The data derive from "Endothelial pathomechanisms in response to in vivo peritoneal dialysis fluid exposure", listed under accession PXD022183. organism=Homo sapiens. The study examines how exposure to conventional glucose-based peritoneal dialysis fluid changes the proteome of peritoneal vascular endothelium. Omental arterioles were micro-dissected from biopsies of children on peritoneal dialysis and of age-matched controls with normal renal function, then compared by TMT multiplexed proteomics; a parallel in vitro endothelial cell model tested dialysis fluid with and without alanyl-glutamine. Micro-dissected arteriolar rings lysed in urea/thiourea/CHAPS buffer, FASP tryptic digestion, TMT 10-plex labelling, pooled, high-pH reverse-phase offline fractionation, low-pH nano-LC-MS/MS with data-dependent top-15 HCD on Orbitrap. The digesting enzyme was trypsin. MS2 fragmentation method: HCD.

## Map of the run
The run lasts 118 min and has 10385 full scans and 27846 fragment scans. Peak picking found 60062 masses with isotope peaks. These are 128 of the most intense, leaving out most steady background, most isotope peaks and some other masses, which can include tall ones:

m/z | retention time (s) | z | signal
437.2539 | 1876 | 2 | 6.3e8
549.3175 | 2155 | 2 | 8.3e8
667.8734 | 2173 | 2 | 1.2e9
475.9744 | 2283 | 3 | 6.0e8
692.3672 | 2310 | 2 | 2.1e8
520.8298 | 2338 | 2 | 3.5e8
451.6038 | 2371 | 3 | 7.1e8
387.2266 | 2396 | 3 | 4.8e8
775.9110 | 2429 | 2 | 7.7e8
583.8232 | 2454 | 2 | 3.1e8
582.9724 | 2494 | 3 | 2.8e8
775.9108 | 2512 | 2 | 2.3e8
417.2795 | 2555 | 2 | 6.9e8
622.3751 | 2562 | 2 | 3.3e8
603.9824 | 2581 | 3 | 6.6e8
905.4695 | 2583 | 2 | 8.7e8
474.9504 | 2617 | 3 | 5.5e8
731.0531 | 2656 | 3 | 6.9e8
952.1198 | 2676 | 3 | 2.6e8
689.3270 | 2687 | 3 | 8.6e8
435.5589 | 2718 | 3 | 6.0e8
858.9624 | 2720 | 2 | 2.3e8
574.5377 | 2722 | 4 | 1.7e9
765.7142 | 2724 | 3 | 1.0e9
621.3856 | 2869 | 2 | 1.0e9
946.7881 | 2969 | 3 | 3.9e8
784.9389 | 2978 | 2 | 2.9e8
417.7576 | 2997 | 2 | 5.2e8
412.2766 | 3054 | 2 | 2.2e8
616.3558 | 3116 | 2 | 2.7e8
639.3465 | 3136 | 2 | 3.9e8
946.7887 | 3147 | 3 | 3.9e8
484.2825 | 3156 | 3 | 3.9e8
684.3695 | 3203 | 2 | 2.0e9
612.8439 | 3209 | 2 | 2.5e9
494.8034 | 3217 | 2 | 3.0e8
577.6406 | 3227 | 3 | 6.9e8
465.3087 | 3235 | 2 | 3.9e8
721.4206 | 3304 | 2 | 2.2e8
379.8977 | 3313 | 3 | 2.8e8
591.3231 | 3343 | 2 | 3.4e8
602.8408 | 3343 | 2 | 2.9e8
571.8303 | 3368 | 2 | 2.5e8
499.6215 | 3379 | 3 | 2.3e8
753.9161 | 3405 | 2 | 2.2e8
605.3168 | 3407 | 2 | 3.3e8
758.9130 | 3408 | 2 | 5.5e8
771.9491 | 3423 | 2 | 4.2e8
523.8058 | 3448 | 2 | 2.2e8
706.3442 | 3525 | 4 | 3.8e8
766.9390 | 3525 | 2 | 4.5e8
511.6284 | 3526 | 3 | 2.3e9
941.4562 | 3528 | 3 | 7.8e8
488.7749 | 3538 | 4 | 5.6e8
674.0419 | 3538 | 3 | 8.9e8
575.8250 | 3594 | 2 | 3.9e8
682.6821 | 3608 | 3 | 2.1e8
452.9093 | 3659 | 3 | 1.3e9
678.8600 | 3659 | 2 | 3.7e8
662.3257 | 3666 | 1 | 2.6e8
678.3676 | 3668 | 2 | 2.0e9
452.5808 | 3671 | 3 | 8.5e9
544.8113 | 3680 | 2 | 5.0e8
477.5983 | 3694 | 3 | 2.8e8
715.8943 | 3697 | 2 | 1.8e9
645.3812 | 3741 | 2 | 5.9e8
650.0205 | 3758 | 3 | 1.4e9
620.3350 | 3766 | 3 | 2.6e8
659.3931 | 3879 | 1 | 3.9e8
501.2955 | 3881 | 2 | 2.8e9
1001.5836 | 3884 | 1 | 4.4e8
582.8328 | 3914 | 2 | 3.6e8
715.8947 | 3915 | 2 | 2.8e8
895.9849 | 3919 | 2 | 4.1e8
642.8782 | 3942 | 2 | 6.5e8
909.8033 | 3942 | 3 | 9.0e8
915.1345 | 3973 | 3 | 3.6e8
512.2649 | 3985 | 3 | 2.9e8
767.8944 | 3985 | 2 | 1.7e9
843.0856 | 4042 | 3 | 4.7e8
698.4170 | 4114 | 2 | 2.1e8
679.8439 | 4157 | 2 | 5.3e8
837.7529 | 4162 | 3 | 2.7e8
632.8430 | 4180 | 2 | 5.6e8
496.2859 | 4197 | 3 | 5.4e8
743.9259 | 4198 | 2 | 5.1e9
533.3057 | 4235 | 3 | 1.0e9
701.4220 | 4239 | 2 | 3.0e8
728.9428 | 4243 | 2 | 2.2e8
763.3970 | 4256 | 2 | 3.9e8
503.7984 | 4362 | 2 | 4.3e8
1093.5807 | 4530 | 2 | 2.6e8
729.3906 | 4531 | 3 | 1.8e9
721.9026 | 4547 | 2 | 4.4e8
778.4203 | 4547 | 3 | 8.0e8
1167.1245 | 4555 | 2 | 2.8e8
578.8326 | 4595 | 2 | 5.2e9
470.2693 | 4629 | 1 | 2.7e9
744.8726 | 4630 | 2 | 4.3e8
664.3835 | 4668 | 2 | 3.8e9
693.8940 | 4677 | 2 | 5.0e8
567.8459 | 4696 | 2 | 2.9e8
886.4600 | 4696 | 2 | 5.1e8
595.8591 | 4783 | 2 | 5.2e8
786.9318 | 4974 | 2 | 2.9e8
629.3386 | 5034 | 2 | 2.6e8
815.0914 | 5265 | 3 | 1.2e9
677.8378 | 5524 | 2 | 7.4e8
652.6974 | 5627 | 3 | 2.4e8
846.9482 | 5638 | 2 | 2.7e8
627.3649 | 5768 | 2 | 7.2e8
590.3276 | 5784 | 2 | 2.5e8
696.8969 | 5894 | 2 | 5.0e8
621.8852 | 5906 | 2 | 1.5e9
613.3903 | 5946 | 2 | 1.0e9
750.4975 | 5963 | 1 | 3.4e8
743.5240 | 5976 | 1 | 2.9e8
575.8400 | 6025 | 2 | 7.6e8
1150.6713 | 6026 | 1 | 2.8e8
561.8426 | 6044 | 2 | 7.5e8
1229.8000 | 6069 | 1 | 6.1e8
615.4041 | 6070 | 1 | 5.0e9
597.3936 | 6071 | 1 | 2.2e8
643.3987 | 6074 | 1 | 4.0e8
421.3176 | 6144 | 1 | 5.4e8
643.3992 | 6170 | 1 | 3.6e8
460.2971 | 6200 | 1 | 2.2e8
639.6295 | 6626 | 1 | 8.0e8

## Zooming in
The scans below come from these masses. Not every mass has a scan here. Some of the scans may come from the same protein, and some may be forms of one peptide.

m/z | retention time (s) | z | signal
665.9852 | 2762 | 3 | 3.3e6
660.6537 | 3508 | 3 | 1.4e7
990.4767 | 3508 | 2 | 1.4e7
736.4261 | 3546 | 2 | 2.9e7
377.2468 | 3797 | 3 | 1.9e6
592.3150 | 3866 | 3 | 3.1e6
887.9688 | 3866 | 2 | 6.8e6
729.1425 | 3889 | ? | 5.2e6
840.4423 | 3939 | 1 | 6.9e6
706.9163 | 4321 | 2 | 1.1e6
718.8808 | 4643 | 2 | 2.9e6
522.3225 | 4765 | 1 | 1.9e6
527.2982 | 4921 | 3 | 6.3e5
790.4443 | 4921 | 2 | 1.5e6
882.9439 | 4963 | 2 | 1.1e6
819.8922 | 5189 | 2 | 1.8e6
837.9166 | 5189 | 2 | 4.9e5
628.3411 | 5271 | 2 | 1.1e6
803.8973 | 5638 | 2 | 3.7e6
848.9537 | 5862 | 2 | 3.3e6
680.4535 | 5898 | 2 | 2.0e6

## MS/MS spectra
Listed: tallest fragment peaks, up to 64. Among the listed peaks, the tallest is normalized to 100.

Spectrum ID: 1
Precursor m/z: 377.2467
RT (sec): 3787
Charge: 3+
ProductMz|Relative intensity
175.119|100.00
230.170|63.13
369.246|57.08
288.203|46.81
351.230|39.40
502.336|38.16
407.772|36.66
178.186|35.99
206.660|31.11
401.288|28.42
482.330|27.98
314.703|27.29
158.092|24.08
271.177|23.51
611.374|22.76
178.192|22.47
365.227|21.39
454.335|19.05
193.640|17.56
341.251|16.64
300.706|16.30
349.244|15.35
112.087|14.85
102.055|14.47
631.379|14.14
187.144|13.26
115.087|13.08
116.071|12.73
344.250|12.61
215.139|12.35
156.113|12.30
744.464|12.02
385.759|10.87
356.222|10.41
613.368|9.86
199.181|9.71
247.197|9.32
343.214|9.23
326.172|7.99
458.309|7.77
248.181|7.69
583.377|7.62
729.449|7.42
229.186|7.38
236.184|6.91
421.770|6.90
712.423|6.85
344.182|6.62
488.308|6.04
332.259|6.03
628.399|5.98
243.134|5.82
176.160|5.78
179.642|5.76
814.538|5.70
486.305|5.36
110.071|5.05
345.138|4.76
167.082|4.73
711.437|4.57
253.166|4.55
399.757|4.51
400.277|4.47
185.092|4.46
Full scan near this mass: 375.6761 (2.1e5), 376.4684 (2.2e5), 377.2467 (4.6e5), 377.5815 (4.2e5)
Peaks accounted for: no ion series assigned
Candidate: no confident match

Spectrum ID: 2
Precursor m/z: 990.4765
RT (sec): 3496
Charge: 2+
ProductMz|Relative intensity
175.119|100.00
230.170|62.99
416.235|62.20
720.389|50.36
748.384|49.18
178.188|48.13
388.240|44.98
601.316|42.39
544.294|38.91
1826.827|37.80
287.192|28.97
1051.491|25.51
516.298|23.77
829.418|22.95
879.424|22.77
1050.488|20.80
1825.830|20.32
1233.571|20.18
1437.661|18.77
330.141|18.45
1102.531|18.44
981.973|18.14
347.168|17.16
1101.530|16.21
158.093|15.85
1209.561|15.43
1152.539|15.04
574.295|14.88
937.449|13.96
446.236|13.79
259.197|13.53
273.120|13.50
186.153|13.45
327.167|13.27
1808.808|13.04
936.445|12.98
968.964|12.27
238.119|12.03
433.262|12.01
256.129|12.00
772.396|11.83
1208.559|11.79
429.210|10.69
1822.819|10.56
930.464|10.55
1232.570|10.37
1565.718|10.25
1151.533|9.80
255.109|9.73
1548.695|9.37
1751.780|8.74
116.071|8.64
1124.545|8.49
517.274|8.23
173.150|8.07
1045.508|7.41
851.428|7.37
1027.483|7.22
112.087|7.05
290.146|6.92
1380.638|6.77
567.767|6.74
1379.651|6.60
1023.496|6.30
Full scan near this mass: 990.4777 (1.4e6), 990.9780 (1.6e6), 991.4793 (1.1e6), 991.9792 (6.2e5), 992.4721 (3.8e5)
Peaks accounted for: 175.119: y(1) +R, 290.146: y(2) +D, 347.168: y(3) +G, 446.236: y(4) +V, 517.274: y(5) +A, 574.295: y(6) +G, 772.396: y(8) +PT, 829.418: y(9) +G, 930.464: y(10) +T, 1101.530: y(12) +GN, 1232.570: y(13) +M, 1379.651: y(14) +F, 287.192: b(1) +[+229.1629]-G, 416.235: b(2) +E, 544.294: b(3) +Q, 601.316: b(4) +G, 748.384: b(5) +F, 879.424: b(6) +M, 936.445: b(7) +G, 1050.488: b(8) +N, 1151.533: b(9) +T, 1208.559: b(10) +G, 158.093: y(1)-17, 273.120: y(2)-17, 330.141: y(3)-17, 429.210: y(4)-17, 1027.483: y(11)-17, 259.197: a(1), 388.240: a(2), 516.298: a(3), 720.389: a(5), 851.428: a(6), 981.973: p-17^2+, 238.119: TGP-18 internal, 256.129: TGP internal, 327.167: PTGA internal, 112.087: imm R-17, 230.170: cleaved tag, 937.449: b(7) iso1, 1051.491: b(8) iso1, 1102.531: y(12) iso1, 1209.561: b(10) iso1
Candidate: [+229.1629]-GEQGFMGNTGPTGAVGDR
Probability correct: 99%
Protein: Collagen alpha-2(IV) chain (COL4A2, P08572)

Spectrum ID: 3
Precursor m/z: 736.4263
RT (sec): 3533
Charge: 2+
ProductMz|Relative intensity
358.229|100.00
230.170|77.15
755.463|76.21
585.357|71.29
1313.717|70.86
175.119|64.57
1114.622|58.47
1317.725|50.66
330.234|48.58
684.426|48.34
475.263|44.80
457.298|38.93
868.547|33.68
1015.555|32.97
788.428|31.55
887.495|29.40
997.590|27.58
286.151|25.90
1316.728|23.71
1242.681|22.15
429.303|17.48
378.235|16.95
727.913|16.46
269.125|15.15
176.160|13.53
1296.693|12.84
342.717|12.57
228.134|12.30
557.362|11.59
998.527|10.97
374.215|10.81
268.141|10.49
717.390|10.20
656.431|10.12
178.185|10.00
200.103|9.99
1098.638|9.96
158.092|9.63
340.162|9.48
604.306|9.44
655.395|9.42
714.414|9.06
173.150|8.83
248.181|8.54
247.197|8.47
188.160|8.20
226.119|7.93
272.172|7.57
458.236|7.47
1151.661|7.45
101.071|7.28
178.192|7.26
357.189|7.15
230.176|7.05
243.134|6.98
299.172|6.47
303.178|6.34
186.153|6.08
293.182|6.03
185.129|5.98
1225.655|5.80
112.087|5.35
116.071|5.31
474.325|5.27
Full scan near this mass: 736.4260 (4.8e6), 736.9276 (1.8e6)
Peaks accounted for: 175.119: y(1) +R, 303.178: y(2) +Q, 374.215: y(3) +A, 475.263: y(4) +T, 604.306: y(5) +E, 717.390: y(6) +L, 788.428: y(7) +A, 887.495: y(8) +V, 1015.555: y(9) +Q, 1114.622: y(10) +V, 358.229: b(1) +[+229.1629]-Q, 457.298: b(2) +V, 585.357: b(3) +Q, 684.426: b(4) +V, 755.463: b(5) +A, 868.547: b(6) +L, 997.590: b(7) +E, 1098.638: b(8) +T, 158.092: y(1)-17, 286.151: y(2)-17, 357.189: y(3)-17, 458.236: y(4)-17, 998.527: y(9)-17, 1151.661: b(9)-18, 330.234: a(1), 429.303: a(2), 557.362: a(3), 656.431: a(4), 727.913: p-17^2+, 185.129: AL internal, 200.103: AQ internal, 228.134: VQ internal, 243.134: LE internal, 299.172: QVA internal, 101.071: imm Q, 112.087: imm R-17, 230.170: cleaved tag
Candidate: [+229.1629]-QVQVALETAQR
Probability correct: 99%
Protein: Plectin (PLEC, Q15149)

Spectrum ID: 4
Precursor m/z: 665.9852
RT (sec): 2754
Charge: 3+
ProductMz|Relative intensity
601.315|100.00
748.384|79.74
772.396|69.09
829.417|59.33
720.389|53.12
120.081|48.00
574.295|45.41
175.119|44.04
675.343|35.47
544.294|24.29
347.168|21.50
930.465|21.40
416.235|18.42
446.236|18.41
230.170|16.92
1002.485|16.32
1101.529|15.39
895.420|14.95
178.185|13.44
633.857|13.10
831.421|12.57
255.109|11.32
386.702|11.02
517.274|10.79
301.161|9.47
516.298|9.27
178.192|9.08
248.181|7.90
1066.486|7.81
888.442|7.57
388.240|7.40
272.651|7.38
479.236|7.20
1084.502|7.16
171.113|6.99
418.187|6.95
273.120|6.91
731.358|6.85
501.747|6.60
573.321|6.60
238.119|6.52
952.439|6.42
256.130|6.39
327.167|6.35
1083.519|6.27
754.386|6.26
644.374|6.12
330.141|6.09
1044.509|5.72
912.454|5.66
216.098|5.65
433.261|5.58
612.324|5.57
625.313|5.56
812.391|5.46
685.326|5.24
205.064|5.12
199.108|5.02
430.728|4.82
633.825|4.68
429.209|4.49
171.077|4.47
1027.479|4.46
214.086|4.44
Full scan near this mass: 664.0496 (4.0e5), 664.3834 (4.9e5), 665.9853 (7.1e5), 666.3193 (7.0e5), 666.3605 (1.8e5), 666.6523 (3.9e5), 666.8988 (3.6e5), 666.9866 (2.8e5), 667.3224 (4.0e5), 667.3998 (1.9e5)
Compared with scan 2, the neutral mass is about 16.00 Da heavier. The peaks in common include scan 2's y(3), y(4), y(5), y(6), y(8), y(9), y(10) and y(12). Shifted by that mass: scan 2's b(6) to 895.420, b(7) to 952.439, b(8) to 1066.486.
Peaks accounted for: 175.119: y(1) +R, 347.168: y(3) +GD, 446.236: y(4) +V, 517.274: y(5) +A, 574.295: y(6) +G, 675.343: y(7) +T, 772.396: y(8) +P, 386.702: y(8)^2+, 829.417: y(9) +G, 930.465: y(10) +T, 1044.509: y(11) +N, 1101.529: y(12) +G, 416.235: b(2) +[+229.1629]-GE, 544.294: b(3) +Q, 601.315: b(4) +G, 748.384: b(5) +F, 895.420: b(6) +M[+15.9949], 952.439: b(7) +G, 1066.486: b(8) +N, 273.120: y(2)-17, 330.141: y(3)-17, 429.209: y(4)-17, 754.386: y(8)-18, 812.391: y(9)-17, 912.454: y(10)-18, 1027.479: y(11)-17, 1083.519: y(12)-18, 1084.502: y(12)-17, 731.358: b(5)-17, 831.421: b(6)-64, 888.442: b(7)-64, 1002.485: b(8)-64, 388.240: a(2), 516.298: a(3), 573.321: a(4), 720.389: a(5), 171.113: AV internal, 199.108: PT internal, 205.064: M[+15.9949]G internal, 216.098: NT internal, 238.119: TGP-18 internal, 256.130: TGP internal, 327.167: PTGA internal, 120.081: imm F, 230.170: cleaved tag
Candidate: [+229.1629]-GEQGFM[+15.9949]GNTGPTGAVGDR
Probability correct: 99%
Protein: Collagen alpha-2(IV) chain (COL4A2, P08572)

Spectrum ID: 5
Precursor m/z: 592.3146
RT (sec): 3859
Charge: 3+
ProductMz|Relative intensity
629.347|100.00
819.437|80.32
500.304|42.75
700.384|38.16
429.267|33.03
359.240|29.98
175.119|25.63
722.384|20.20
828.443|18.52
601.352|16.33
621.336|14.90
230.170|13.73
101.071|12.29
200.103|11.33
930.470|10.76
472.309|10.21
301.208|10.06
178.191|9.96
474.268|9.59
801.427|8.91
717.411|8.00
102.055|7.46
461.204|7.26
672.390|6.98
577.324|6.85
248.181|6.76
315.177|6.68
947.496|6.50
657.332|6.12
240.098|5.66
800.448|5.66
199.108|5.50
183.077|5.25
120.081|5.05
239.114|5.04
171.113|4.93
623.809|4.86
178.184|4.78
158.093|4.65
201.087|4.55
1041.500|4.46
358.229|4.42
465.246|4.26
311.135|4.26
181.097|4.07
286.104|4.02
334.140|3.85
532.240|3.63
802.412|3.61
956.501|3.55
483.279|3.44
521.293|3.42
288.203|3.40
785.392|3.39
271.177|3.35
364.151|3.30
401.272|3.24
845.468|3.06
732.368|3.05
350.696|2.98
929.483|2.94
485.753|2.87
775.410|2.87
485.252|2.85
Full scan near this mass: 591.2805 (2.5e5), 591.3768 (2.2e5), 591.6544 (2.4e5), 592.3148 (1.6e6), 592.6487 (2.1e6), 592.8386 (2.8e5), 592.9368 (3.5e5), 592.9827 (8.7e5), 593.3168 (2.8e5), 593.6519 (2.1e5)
Peaks accounted for: 175.119: y(1) +R, 288.203: y(2) +L, 359.240: y(3) +A, 474.268: y(4) +D, 621.336: y(5) +F, 722.384: y(6) +T, 819.437: y(7) +P, 947.496: y(8) +Q, 301.208: b(1) +[+229.1629]-A, 429.267: b(2) +Q, 500.304: b(3) +A, 629.347: b(4) +E, 700.384: b(5) +A, 828.443: b(6) +Q, 956.501: b(7) +Q, 158.093: y(1)-17, 271.177: y(2)-17, 801.427: y(7)-18, 802.412: y(7)-17, 929.483: y(8)-18, 930.470: y(8)-17, 465.246: y(8)-18^2+, 483.279: b(3)-17, 401.272: a(2), 472.309: a(3), 601.352: a(4), 672.390: a(5), 800.448: a(6), 171.113: PT-28 internal, 181.097: PT-18 internal, 183.077: AE-18 internal, 199.108: PT internal, 200.103: QA internal, 201.087: AE internal, 334.140: FDA internal, 364.151: TFD internal, 461.204: PTFD internal, 532.240: PTFDA internal, 101.071: imm Q, 102.055: imm E, 120.081: imm F, 230.170: cleaved tag
Candidate: [+229.1629]-AQAEAQQPTFDALR
Probability correct: 99%
Protein: Plectin (PLEC, Q15149)

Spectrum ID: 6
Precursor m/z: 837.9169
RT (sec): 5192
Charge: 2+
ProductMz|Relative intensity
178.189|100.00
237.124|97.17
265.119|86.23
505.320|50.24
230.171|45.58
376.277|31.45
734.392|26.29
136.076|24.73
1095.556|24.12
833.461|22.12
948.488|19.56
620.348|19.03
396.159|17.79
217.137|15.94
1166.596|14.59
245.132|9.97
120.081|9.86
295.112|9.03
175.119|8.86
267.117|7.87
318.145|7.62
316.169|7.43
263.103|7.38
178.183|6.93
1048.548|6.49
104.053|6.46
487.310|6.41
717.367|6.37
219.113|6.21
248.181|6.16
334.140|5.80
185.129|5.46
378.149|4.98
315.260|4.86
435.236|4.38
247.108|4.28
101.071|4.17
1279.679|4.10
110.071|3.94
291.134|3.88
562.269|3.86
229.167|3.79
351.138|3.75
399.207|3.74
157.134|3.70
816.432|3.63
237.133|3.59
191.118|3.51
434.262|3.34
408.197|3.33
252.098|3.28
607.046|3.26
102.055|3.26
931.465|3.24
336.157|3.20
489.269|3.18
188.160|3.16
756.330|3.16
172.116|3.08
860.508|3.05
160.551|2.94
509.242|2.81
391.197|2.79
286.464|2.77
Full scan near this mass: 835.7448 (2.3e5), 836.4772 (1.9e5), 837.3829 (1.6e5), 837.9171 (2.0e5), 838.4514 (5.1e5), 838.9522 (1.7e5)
Peaks accounted for: 376.277: y(1) +K[+229.1629], 505.320: y(2) +E, 620.348: y(3) +D, 734.392: y(4) +N, 833.461: y(5) +V, 948.488: y(6) +D, 1095.556: y(7) +F, 1166.596: y(8) +A, 1279.679: y(9) +L, 265.119: b(2) +TY, 396.159: b(3) +M, 509.242: b(4) +L, 487.310: y(2)-18, 717.367: y(4)-17, 816.432: y(5)-17, 931.465: y(6)-17, 247.108: b(2)-18, 378.149: b(3)-18, 562.269: b(5)-18, 237.124: a(2), 157.134: LA-28 internal, 185.129: LA internal, 191.118: AF-28 internal, 217.137: ML-28 internal, 219.113: AF internal, 245.132: ML internal, 263.103: FD internal, 267.117: YM-28 internal, 295.112: YM internal, 316.169: MLA internal, 334.140: AFD internal, 408.197: YML internal, 102.055: imm E, 104.053: imm M, 120.081: imm F, 136.076: imm Y, 230.171: cleaved tag
Candidate: TYMLAFDVNDEK[+229.1629]
Probability correct: 99%
Protein: Alpha-1-acid glycoprotein 1 (ORM1, P02763)

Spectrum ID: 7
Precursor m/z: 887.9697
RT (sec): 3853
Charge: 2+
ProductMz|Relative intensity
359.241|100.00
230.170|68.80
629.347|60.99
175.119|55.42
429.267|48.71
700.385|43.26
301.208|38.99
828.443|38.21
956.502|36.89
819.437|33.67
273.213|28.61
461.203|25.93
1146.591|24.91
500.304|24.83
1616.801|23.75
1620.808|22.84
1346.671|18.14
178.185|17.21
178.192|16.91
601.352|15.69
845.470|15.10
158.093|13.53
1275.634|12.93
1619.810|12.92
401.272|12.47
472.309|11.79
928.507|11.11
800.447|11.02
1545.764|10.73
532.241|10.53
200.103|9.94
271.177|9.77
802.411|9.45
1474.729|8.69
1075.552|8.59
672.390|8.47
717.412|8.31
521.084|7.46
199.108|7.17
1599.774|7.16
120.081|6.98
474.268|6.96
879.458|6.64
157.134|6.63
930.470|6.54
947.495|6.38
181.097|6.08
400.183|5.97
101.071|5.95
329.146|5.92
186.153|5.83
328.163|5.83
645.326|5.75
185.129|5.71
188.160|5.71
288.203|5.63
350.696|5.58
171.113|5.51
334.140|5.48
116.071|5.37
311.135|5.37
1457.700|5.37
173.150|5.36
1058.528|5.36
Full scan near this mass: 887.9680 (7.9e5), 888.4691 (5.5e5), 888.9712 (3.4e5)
The same neutral mass as scan 5, in a different charge state and at about the same time. Recurring here: that scan's b(6), b(7), y(1), y(2), y(3), y(4), y(7) and y(8).
Peaks accounted for: 175.119: y(1) +R, 288.203: y(2) +L, 359.241: y(3) +A, 474.268: y(4) +D, 819.437: y(7) +PTF, 947.495: y(8) +Q, 1075.552: y(9) +Q, 1146.591: y(10) +A, 1275.634: y(11) +E, 1346.671: y(12) +A, 1474.729: y(13) +Q, 301.208: b(1) +[+229.1629]-A, 429.267: b(2) +Q, 500.304: b(3) +A, 629.347: b(4) +E, 700.385: b(5) +A, 828.443: b(6) +Q, 956.502: b(7) +Q, 158.093: y(1)-17, 271.177: y(2)-17, 802.411: y(7)-17, 930.470: y(8)-17, 1058.528: y(9)-17, 1457.700: y(13)-17, 273.213: a(1), 401.272: a(2), 472.309: a(3), 601.352: a(4), 672.390: a(5), 800.447: a(6), 928.507: a(7), 879.458: p-17^2+, 157.134: AL-28 internal, 171.113: PT-28 internal, 181.097: PT-18 internal, 185.129: AL internal, 199.108: PT internal, 200.103: QA internal, 311.135: QAE-18 internal, 328.163: AQQ internal, 329.146: QAE internal, 334.140: FDA internal, 400.183: QAEA internal, 461.203: PTFD internal, 532.241: PTFDA internal, 645.326: PTFDAL internal, 101.071: imm Q, 120.081: imm F, 230.170: cleaved tag
Candidate: [+229.1629]-AQAEAQQPTFDALR
Probability correct: 99%
Protein: Plectin (PLEC, Q15149)

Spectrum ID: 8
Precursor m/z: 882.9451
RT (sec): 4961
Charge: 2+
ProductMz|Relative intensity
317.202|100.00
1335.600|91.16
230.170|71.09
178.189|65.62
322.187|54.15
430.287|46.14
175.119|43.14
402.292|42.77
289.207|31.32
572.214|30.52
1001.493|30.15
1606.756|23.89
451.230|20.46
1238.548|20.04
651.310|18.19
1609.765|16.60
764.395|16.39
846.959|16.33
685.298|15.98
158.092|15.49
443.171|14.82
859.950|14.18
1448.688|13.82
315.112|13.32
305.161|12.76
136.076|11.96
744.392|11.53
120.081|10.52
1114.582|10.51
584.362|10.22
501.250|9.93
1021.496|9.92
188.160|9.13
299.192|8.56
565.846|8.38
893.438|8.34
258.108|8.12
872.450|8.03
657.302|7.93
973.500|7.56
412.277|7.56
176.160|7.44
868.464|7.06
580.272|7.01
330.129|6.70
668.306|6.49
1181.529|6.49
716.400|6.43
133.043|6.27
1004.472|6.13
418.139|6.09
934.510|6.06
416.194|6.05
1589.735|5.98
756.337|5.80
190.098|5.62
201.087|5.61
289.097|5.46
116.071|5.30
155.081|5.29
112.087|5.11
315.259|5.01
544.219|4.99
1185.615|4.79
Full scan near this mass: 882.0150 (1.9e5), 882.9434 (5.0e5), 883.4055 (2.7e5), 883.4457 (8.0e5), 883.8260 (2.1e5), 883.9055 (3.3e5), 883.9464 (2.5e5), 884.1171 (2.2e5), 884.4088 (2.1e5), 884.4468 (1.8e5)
Peaks accounted for: 175.119: y(1) +R, 322.187: y(2) +F, 451.230: y(3) +E, 580.272: y(4) +E, 651.310: y(5) +A, 764.395: y(6) +I, 893.438: y(7) +E, 1021.496: y(8) +Q, 1181.529: y(9) +C[+57.0215], 1238.548: y(10) +G, 1335.600: y(11) +P, 668.306: y(11)^2+, 1448.688: y(12) +L, 317.202: b(1) +[+229.1629]-S, 430.287: b(2) +L, 584.362: b(4) +PG, 744.392: b(5) +C[+57.0215], 872.450: b(6) +Q, 1001.493: b(7) +E, 1114.582: b(8) +I, 1185.615: b(9) +A, 158.092: y(1)-17, 305.161: y(2)-17, 1004.472: y(8)-17, 412.277: b(2)-18, 289.207: a(1), 402.292: a(2), 716.400: a(5), 973.500: a(7), 155.081: PG internal, 201.087: AE internal, 258.108: QE internal, 289.097: C[+57.0215]Q internal, 315.112: PGC[+57.0215] internal, 330.129: AEE internal, 418.139: C[+57.0215]QE internal, 443.171: PGC[+57.0215]Q internal, 572.214: PGC[+57.0215]QE internal, 685.298: PGC[+57.0215]QEI internal, 112.087: imm R-17, 120.081: imm F, 133.043: imm C(cam), 230.170: cleaved tag
Candidate: [+229.1629]-SLPGC[+57.0215]QEIAEEFR
Probability correct: 99%
Protein: Polyhomeotic-like protein 2 (PHC2, Q8IXK0)

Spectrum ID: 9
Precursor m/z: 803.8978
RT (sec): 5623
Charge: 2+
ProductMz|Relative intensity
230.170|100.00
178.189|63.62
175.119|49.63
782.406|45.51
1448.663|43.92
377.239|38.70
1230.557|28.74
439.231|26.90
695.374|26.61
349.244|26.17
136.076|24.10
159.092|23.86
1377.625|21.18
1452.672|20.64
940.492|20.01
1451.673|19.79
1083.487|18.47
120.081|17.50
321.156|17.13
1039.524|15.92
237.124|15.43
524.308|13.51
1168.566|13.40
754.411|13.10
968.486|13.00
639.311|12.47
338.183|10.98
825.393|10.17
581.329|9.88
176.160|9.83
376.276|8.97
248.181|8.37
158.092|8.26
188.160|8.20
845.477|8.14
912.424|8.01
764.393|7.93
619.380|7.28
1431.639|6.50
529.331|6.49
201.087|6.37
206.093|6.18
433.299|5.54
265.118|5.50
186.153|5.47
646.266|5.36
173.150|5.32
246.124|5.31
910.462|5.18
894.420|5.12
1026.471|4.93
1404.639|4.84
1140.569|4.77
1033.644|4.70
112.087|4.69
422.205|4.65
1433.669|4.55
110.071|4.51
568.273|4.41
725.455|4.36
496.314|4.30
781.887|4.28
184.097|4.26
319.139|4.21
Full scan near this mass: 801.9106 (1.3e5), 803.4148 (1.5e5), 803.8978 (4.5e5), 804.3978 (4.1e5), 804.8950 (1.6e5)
Peaks accounted for: 175.119: y(1) +R, 338.183: y(2) +Y, 439.231: y(3) +T, 568.273: y(4) +E, 639.311: y(5) +A, 825.393: y(6) +W, 912.424: y(7) +S, 1026.471: y(8) +N, 1083.487: y(9) +G, 1230.557: y(10) +F, 377.239: b(1) +[+229.1629]-F, 524.308: b(2) +F, 581.329: b(3) +G, 695.374: b(4) +N, 782.406: b(5) +S, 968.486: b(6) +W, 1039.524: b(7) +A, 1168.566: b(8) +E, 158.092: y(1)-17, 321.156: y(2)-17, 422.205: y(3)-17, 894.420: y(7)-18, 764.393: b(5)-18, 349.244: a(1), 496.314: a(2), 754.411: a(5), 940.492: a(6), 1140.569: a(8), 201.087: AE internal, 237.124: TY-28 internal, 265.118: TY internal, 319.139: FGN internal, 112.087: imm R-17, 120.081: imm F, 136.076: imm Y, 159.092: imm W, 230.170: cleaved tag
Candidate: [+229.1629]-FFGNSWAETYR
Probability correct: 99%
Protein: Aflatoxin B1 aldehyde reductase member 2 (AKR7A2, O43488)

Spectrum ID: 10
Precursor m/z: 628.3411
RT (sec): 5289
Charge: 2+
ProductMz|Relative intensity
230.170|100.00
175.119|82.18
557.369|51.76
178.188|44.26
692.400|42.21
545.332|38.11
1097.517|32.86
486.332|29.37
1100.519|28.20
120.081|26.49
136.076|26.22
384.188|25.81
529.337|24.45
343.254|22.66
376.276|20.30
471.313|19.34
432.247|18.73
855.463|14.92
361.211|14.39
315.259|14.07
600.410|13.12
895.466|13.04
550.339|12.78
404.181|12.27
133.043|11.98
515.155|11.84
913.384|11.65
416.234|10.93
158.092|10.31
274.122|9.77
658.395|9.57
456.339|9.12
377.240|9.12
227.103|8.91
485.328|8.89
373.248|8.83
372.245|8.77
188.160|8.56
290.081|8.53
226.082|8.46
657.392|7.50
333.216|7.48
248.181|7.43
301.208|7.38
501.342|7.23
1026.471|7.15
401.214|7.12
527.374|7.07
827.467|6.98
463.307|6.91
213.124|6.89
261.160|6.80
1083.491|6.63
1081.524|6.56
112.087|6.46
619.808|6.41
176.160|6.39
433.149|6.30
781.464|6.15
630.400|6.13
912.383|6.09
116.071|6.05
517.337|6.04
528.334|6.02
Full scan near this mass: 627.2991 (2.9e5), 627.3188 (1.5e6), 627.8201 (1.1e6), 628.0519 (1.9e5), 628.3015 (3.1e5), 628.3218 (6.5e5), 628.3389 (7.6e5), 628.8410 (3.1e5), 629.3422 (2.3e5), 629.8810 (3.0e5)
Peaks accounted for: 175.119: y(1) +R, 401.214: y(3) +PE, 895.466: y(7), 361.211: b(1) +[+229.1629]-M, 432.247: b(2) +A, 545.332: b(3) +L, 692.400: b(4) +F, 855.463: b(5) +Y, 158.092: y(1)-17, 384.188: y(3)-17, 333.216: a(1), 517.337: a(3), 827.467: a(5), 112.087: imm R-17, 120.081: imm F, 136.076: imm Y, 230.170: cleaved tag
Candidate: [+229.1629]-MALFYPER
Probability correct: 99%
Protein: Bifunctional epoxide hydrolase 2 (EPHX2, P34913)

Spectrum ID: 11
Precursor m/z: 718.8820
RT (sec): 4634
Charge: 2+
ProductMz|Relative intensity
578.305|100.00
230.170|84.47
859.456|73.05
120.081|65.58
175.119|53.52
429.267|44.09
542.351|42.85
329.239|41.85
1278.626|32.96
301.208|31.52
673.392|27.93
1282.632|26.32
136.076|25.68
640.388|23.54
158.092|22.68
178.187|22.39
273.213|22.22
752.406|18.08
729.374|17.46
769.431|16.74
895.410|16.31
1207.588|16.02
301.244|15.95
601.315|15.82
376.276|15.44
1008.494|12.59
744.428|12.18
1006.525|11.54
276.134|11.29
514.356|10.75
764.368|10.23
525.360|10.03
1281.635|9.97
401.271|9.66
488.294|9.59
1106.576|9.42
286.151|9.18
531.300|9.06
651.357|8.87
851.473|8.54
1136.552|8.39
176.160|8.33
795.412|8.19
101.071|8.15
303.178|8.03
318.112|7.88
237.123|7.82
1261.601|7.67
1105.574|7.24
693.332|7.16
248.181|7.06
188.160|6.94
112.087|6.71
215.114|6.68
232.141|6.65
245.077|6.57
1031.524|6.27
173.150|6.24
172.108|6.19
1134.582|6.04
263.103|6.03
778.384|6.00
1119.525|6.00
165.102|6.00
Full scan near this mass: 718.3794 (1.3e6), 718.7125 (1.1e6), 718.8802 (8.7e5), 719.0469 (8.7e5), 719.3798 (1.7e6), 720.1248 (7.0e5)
Peaks accounted for: 175.119: y(1) +R, 232.141: y(2) +G, 303.178: y(3) +A, 578.305: y(5) +FQ, 693.332: y(6) +D, 764.368: y(7) +A, 895.410: y(8) +M, 1008.494: y(9) +L, 1136.552: y(10) +Q, 301.208: b(1) +[+229.1629]-A, 429.267: b(2) +Q, 542.351: b(3) +L, 673.392: b(4) +M, 744.428: b(5) +A, 859.456: b(6) +D, 1006.525: b(7) +F, 1134.582: b(8) +Q, 158.092: y(1)-17, 215.114: y(2)-17, 286.151: y(3)-17, 1119.525: y(10)-17, 273.213: a(1), 401.271: a(2), 514.356: a(3), 263.103: DF internal, 276.134: FQ internal, 318.112: MAD internal, 101.071: imm Q, 112.087: imm R-17, 120.081: imm F, 230.170: cleaved tag
Candidate: [+229.1629]-AQLMADFQAGR
Probability correct: 99%
Protein: Plectin (PLEC, Q15149)

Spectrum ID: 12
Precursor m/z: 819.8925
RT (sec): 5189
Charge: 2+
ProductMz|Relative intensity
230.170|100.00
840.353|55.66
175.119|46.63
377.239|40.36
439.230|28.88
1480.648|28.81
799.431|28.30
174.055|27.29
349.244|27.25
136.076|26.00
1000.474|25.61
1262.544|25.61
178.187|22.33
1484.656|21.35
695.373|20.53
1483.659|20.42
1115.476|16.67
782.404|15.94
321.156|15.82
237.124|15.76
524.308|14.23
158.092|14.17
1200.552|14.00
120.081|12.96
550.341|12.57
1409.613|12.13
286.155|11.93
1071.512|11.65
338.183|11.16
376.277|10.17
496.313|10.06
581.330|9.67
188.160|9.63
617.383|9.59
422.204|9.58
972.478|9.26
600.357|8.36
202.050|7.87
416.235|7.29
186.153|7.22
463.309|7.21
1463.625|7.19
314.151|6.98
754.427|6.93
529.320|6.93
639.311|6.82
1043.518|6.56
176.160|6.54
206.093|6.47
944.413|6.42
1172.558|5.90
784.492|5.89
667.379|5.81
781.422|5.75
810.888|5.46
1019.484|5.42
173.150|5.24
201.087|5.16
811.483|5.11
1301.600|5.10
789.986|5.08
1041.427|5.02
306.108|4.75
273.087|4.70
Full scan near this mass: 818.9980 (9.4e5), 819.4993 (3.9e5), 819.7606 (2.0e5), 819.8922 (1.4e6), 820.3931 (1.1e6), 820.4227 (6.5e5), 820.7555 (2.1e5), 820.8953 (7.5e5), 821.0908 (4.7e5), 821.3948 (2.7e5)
Against scan 9, the neutral mass is about 31.99 Da heavier. Shared peaks include that scan's b(2), b(3), b(4), b(5), y(1), y(2), y(3) and y(5). Shifted by that mass: that scan's b(6) to 1000.474, b(7) to 1071.512, b(8) to 1200.552, y(7) to 944.413, y(9) to 1115.476.
Peaks accounted for: 175.119: y(1) +R, 338.183: y(2) +Y, 439.230: y(3) +T, 639.311: y(5) +AE, 944.413: y(7) +SW[+31.9898], 1115.476: y(9) +GN, 1262.544: y(10) +F, 377.239: b(1) +[+229.1629]-F, 524.308: b(2) +F, 581.330: b(3) +G, 695.373: b(4) +N, 782.404: b(5) +S, 1000.474: b(6) +W[+31.9898], 1071.512: b(7) +A, 1200.552: b(8) +E, 1301.600: b(9) +T, 158.092: y(1)-17, 321.156: y(2)-17, 422.204: y(3)-17, 840.353: y(6)-17, 1041.427: y(8)-17, 349.244: a(1), 496.313: a(2), 667.379: a(4), 972.478: a(6), 1043.518: a(7), 1172.558: a(8), 810.888: p-18^2+, 201.087: AE internal, 306.108: SW[+31.9898] internal, 120.081: imm F, 136.076: imm Y, 230.170: cleaved tag
Candidate: [+229.1629]-FFGNSW[+31.9898]AETYR
Probability correct: 90%
Protein: Aflatoxin B1 aldehyde reductase member 2 (AKR7A2, O43488)

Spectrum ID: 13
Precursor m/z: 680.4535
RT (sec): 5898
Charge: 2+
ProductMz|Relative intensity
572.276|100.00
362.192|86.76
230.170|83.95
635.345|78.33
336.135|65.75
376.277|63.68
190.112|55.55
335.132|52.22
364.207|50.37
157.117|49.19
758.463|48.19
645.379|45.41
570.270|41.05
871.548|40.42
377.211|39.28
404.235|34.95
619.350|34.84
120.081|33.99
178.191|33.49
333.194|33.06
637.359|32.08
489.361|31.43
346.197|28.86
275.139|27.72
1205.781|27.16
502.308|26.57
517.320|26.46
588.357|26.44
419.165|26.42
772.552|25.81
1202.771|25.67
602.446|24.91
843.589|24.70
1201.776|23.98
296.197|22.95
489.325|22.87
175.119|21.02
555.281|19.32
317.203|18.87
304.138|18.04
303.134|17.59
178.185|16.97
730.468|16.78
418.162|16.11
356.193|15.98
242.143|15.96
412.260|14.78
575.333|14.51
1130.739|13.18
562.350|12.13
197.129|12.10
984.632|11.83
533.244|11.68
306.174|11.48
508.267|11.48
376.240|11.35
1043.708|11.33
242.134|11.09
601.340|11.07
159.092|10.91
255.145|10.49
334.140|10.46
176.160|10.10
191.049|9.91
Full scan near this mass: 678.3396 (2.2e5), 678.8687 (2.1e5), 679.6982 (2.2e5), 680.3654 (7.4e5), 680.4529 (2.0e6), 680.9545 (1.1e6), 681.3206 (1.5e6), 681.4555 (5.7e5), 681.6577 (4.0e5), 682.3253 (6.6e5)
Peaks accounted for: 376.277: y(1) +K[+229.1629], 489.361: y(2) +L, 602.446: y(3) +L, 772.552: y(5) +GL, 843.589: y(6) +A, 1043.708: y(8) +SI, 317.203: b(1) +[+229.1629]-S, 404.235: b(2) +S, 517.320: b(3) +I, 588.357: b(4) +A, 645.379: b(5) +G, 758.463: b(6) +L, 871.548: b(7) +L, 984.632: b(8) +L, 376.240: a(2), 489.325: a(3), 730.468: a(6), 230.170: cleaved tag
Candidate: [+229.1629]-SSIAGLLLK[+229.1629]
Probability correct: 99%
Protein: Plectin (PLEC, Q15149)

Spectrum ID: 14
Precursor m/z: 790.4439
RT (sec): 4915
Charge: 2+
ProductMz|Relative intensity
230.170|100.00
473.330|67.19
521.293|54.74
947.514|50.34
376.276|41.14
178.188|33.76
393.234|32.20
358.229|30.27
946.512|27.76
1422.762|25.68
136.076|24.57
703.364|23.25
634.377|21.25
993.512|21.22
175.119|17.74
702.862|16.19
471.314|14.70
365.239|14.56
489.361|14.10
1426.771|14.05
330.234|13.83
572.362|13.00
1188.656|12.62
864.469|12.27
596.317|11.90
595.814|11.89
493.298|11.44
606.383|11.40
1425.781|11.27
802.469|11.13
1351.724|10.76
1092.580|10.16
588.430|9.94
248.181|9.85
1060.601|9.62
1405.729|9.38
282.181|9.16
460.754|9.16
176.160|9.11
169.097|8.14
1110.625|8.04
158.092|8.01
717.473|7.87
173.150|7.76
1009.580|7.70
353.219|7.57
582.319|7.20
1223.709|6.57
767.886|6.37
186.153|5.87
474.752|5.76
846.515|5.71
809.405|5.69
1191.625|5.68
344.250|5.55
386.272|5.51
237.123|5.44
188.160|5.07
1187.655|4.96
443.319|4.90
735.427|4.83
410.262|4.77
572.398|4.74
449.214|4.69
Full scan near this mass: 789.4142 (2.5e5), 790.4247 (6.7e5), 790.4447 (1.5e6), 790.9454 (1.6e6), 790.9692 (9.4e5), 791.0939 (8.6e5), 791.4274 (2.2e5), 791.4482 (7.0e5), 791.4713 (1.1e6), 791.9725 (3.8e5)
Peaks accounted for: 175.119: y(1) +R, 946.512: y(9), 1187.655: y(11) +QI, 393.234: b(1) +[+229.1629]-Y, 521.293: b(2) +Q, 634.377: b(3) +I, 802.469: b(5) +PA, 158.092: y(1)-17, 449.214: y(4)-17, 365.239: a(1), 493.298: a(2), 606.383: a(3), 282.181: IPA internal, 353.219: PALA internal, 136.076: imm Y, 230.170: cleaved tag
Candidate: [+229.1629]-YQIPALAQAGYR
Probability correct: 90%
Protein: Bifunctional epoxide hydrolase 2 (EPHX2, P34913)

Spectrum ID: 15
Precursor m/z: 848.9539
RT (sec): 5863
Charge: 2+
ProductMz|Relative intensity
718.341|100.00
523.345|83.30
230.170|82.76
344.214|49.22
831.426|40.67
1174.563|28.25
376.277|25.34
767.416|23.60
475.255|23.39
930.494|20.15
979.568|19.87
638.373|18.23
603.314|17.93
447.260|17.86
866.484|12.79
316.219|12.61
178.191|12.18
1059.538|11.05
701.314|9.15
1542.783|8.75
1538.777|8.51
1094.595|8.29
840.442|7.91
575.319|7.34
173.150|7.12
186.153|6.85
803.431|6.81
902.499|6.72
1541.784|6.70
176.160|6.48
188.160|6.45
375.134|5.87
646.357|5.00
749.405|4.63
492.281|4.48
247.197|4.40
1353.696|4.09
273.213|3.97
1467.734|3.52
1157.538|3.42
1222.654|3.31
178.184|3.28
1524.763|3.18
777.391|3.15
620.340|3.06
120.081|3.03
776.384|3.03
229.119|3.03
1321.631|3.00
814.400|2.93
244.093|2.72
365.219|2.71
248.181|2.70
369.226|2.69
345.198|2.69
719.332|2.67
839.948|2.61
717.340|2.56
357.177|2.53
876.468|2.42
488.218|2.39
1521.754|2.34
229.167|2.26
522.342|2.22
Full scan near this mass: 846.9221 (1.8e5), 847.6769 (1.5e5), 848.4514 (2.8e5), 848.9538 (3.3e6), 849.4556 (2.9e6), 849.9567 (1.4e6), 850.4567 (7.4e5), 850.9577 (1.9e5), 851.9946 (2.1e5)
Peaks accounted for: 376.277: y(1) +K[+229.1629], 523.345: y(2) +F, 638.373: y(3) +D, 767.416: y(4) +E, 866.484: y(5) +V, 979.568: y(6) +L, 1094.595: y(7) +D, 1222.654: y(8) +Q, 1353.696: y(9) +M, 344.214: b(1) +[+229.1629]-N, 475.255: b(2) +M, 603.314: b(3) +Q, 718.341: b(4) +D, 831.426: b(5) +L, 930.494: b(6) +V, 1059.538: b(7) +E, 1174.563: b(8) +D, 1321.631: b(9) +F, 749.405: y(4)-18, 701.314: b(4)-17, 814.400: b(5)-17, 1157.538: b(8)-17, 316.219: a(1), 447.260: a(2), 575.319: a(3), 803.431: a(5), 902.499: a(6), 839.948: p-18^2+, 840.442: p-17^2+, 229.119: DL internal, 244.093: QD internal, 357.177: QDL internal, 375.134: MQD internal, 488.218: MQDL internal, 120.081: imm F, 230.170: cleaved tag
Candidate: [+229.1629]-NMQDLVEDFK[+229.1629]
Probability correct: 99%
Protein: Keratin, type II cytoskeletal 5 (KRT5, P13647) (or a close relative), a common contaminant

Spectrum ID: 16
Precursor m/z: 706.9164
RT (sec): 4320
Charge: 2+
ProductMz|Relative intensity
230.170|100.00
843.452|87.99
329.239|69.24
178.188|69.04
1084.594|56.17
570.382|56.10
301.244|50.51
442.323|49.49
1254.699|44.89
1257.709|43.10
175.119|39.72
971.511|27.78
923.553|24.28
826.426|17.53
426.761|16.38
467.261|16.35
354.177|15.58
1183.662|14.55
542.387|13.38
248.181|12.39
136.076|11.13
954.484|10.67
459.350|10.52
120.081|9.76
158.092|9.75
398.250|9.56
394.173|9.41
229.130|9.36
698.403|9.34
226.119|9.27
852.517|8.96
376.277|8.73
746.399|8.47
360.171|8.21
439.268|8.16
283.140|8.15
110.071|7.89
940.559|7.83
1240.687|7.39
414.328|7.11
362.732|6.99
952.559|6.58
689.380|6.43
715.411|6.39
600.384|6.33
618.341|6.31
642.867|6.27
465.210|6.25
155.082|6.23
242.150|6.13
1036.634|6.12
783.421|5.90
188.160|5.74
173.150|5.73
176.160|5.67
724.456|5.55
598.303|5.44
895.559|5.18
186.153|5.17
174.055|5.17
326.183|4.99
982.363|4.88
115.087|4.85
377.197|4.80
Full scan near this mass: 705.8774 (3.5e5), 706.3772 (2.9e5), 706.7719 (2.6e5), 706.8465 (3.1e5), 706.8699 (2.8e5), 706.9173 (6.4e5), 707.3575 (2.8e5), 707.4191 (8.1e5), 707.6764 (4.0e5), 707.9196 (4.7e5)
Peaks accounted for: 175.119: y(1) +R, 377.197: y(3) +MA, 618.341: y(6) +GAI, 689.380: y(7) +A, 746.399: y(8) +G, 843.452: y(9) +P, 971.511: y(10) +Q, 1084.594: y(11) +L, 329.239: b(1) +[+229.1629]-V, 442.323: b(2) +L, 570.382: b(3) +Q, 724.456: b(5) +PG, 852.517: b(7) +AG, 923.553: b(8) +A, 1036.634: b(9) +I, 158.092: y(1)-17, 229.130: y(2)-17, 360.171: y(3)-17, 826.426: y(9)-17, 954.484: y(10)-17, 301.244: a(1), 414.328: a(2), 542.387: a(3), 895.559: a(8), 698.403: p-17^2+, 155.082: PG internal, 226.119: QP internal, 242.150: LQ internal, 283.140: QPG internal, 354.177: QPGA internal, 467.261: PGAGAI internal, 230.170: cleaved tag
Candidate: [+229.1629]-VLQPGAGAIMAR
Probability correct: 99%
Protein: 3-ketoacyl-CoA thiolase, peroxisomal (ACAA1, P09110)

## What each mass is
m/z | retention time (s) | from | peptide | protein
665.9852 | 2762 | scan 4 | [+229.1629]-GEQGFM[+15.9949]GNTGPTGAVGDR | COL4A2
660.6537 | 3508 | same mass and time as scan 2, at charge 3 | [+229.1629]-GEQGFMGNTGPTGAVGDR | COL4A2
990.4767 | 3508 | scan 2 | [+229.1629]-GEQGFMGNTGPTGAVGDR | COL4A2
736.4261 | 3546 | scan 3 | [+229.1629]-QVQVALETAQR | PLEC
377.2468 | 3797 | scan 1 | unknown | -
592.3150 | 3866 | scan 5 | [+229.1629]-AQAEAQQPTFDALR | PLEC
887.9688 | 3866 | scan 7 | [+229.1629]-AQAEAQQPTFDALR | PLEC
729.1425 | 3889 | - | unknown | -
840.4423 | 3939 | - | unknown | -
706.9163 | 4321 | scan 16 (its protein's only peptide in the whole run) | [+229.1629]-VLQPGAGAIMAR | ACAA1 (rests on one peptide)
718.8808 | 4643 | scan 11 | [+229.1629]-AQLMADFQAGR | PLEC
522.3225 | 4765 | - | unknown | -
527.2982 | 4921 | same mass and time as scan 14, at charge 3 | [+229.1629]-YQIPALAQAGYR | EPHX2
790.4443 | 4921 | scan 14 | [+229.1629]-YQIPALAQAGYR | EPHX2
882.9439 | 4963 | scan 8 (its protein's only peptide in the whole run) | [+229.1629]-SLPGC[+57.0215]QEIAEEFR | PHC2 (rests on one peptide)
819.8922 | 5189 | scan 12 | [+229.1629]-FFGNSW[+31.9898]AETYR | AKR7A2
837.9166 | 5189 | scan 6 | TYMLAFDVNDEK[+229.1629] | ORM1
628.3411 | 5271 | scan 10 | [+229.1629]-MALFYPER | EPHX2
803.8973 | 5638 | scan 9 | [+229.1629]-FFGNSWAETYR | AKR7A2
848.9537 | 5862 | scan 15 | [+229.1629]-NMQDLVEDFK[+229.1629] | KRT5 (or a close relative), a contaminant
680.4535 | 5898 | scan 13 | [+229.1629]-SSIAGLLLK[+229.1629] | PLEC

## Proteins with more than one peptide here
- Scans 3, 5, 7, 11 and 13: 4 peptides of Plectin (PLEC, Q15149). These scans cover residues 1274-1287, 1699-1709, 2833-2841 and 3739-3749 of its 4684 residues.
- Scans 10 and 14: 2 peptides of Bifunctional epoxide hydrolase 2 (EPHX2, P34913). These scans cover residues 276-287 and 344-351 of its 555 residues.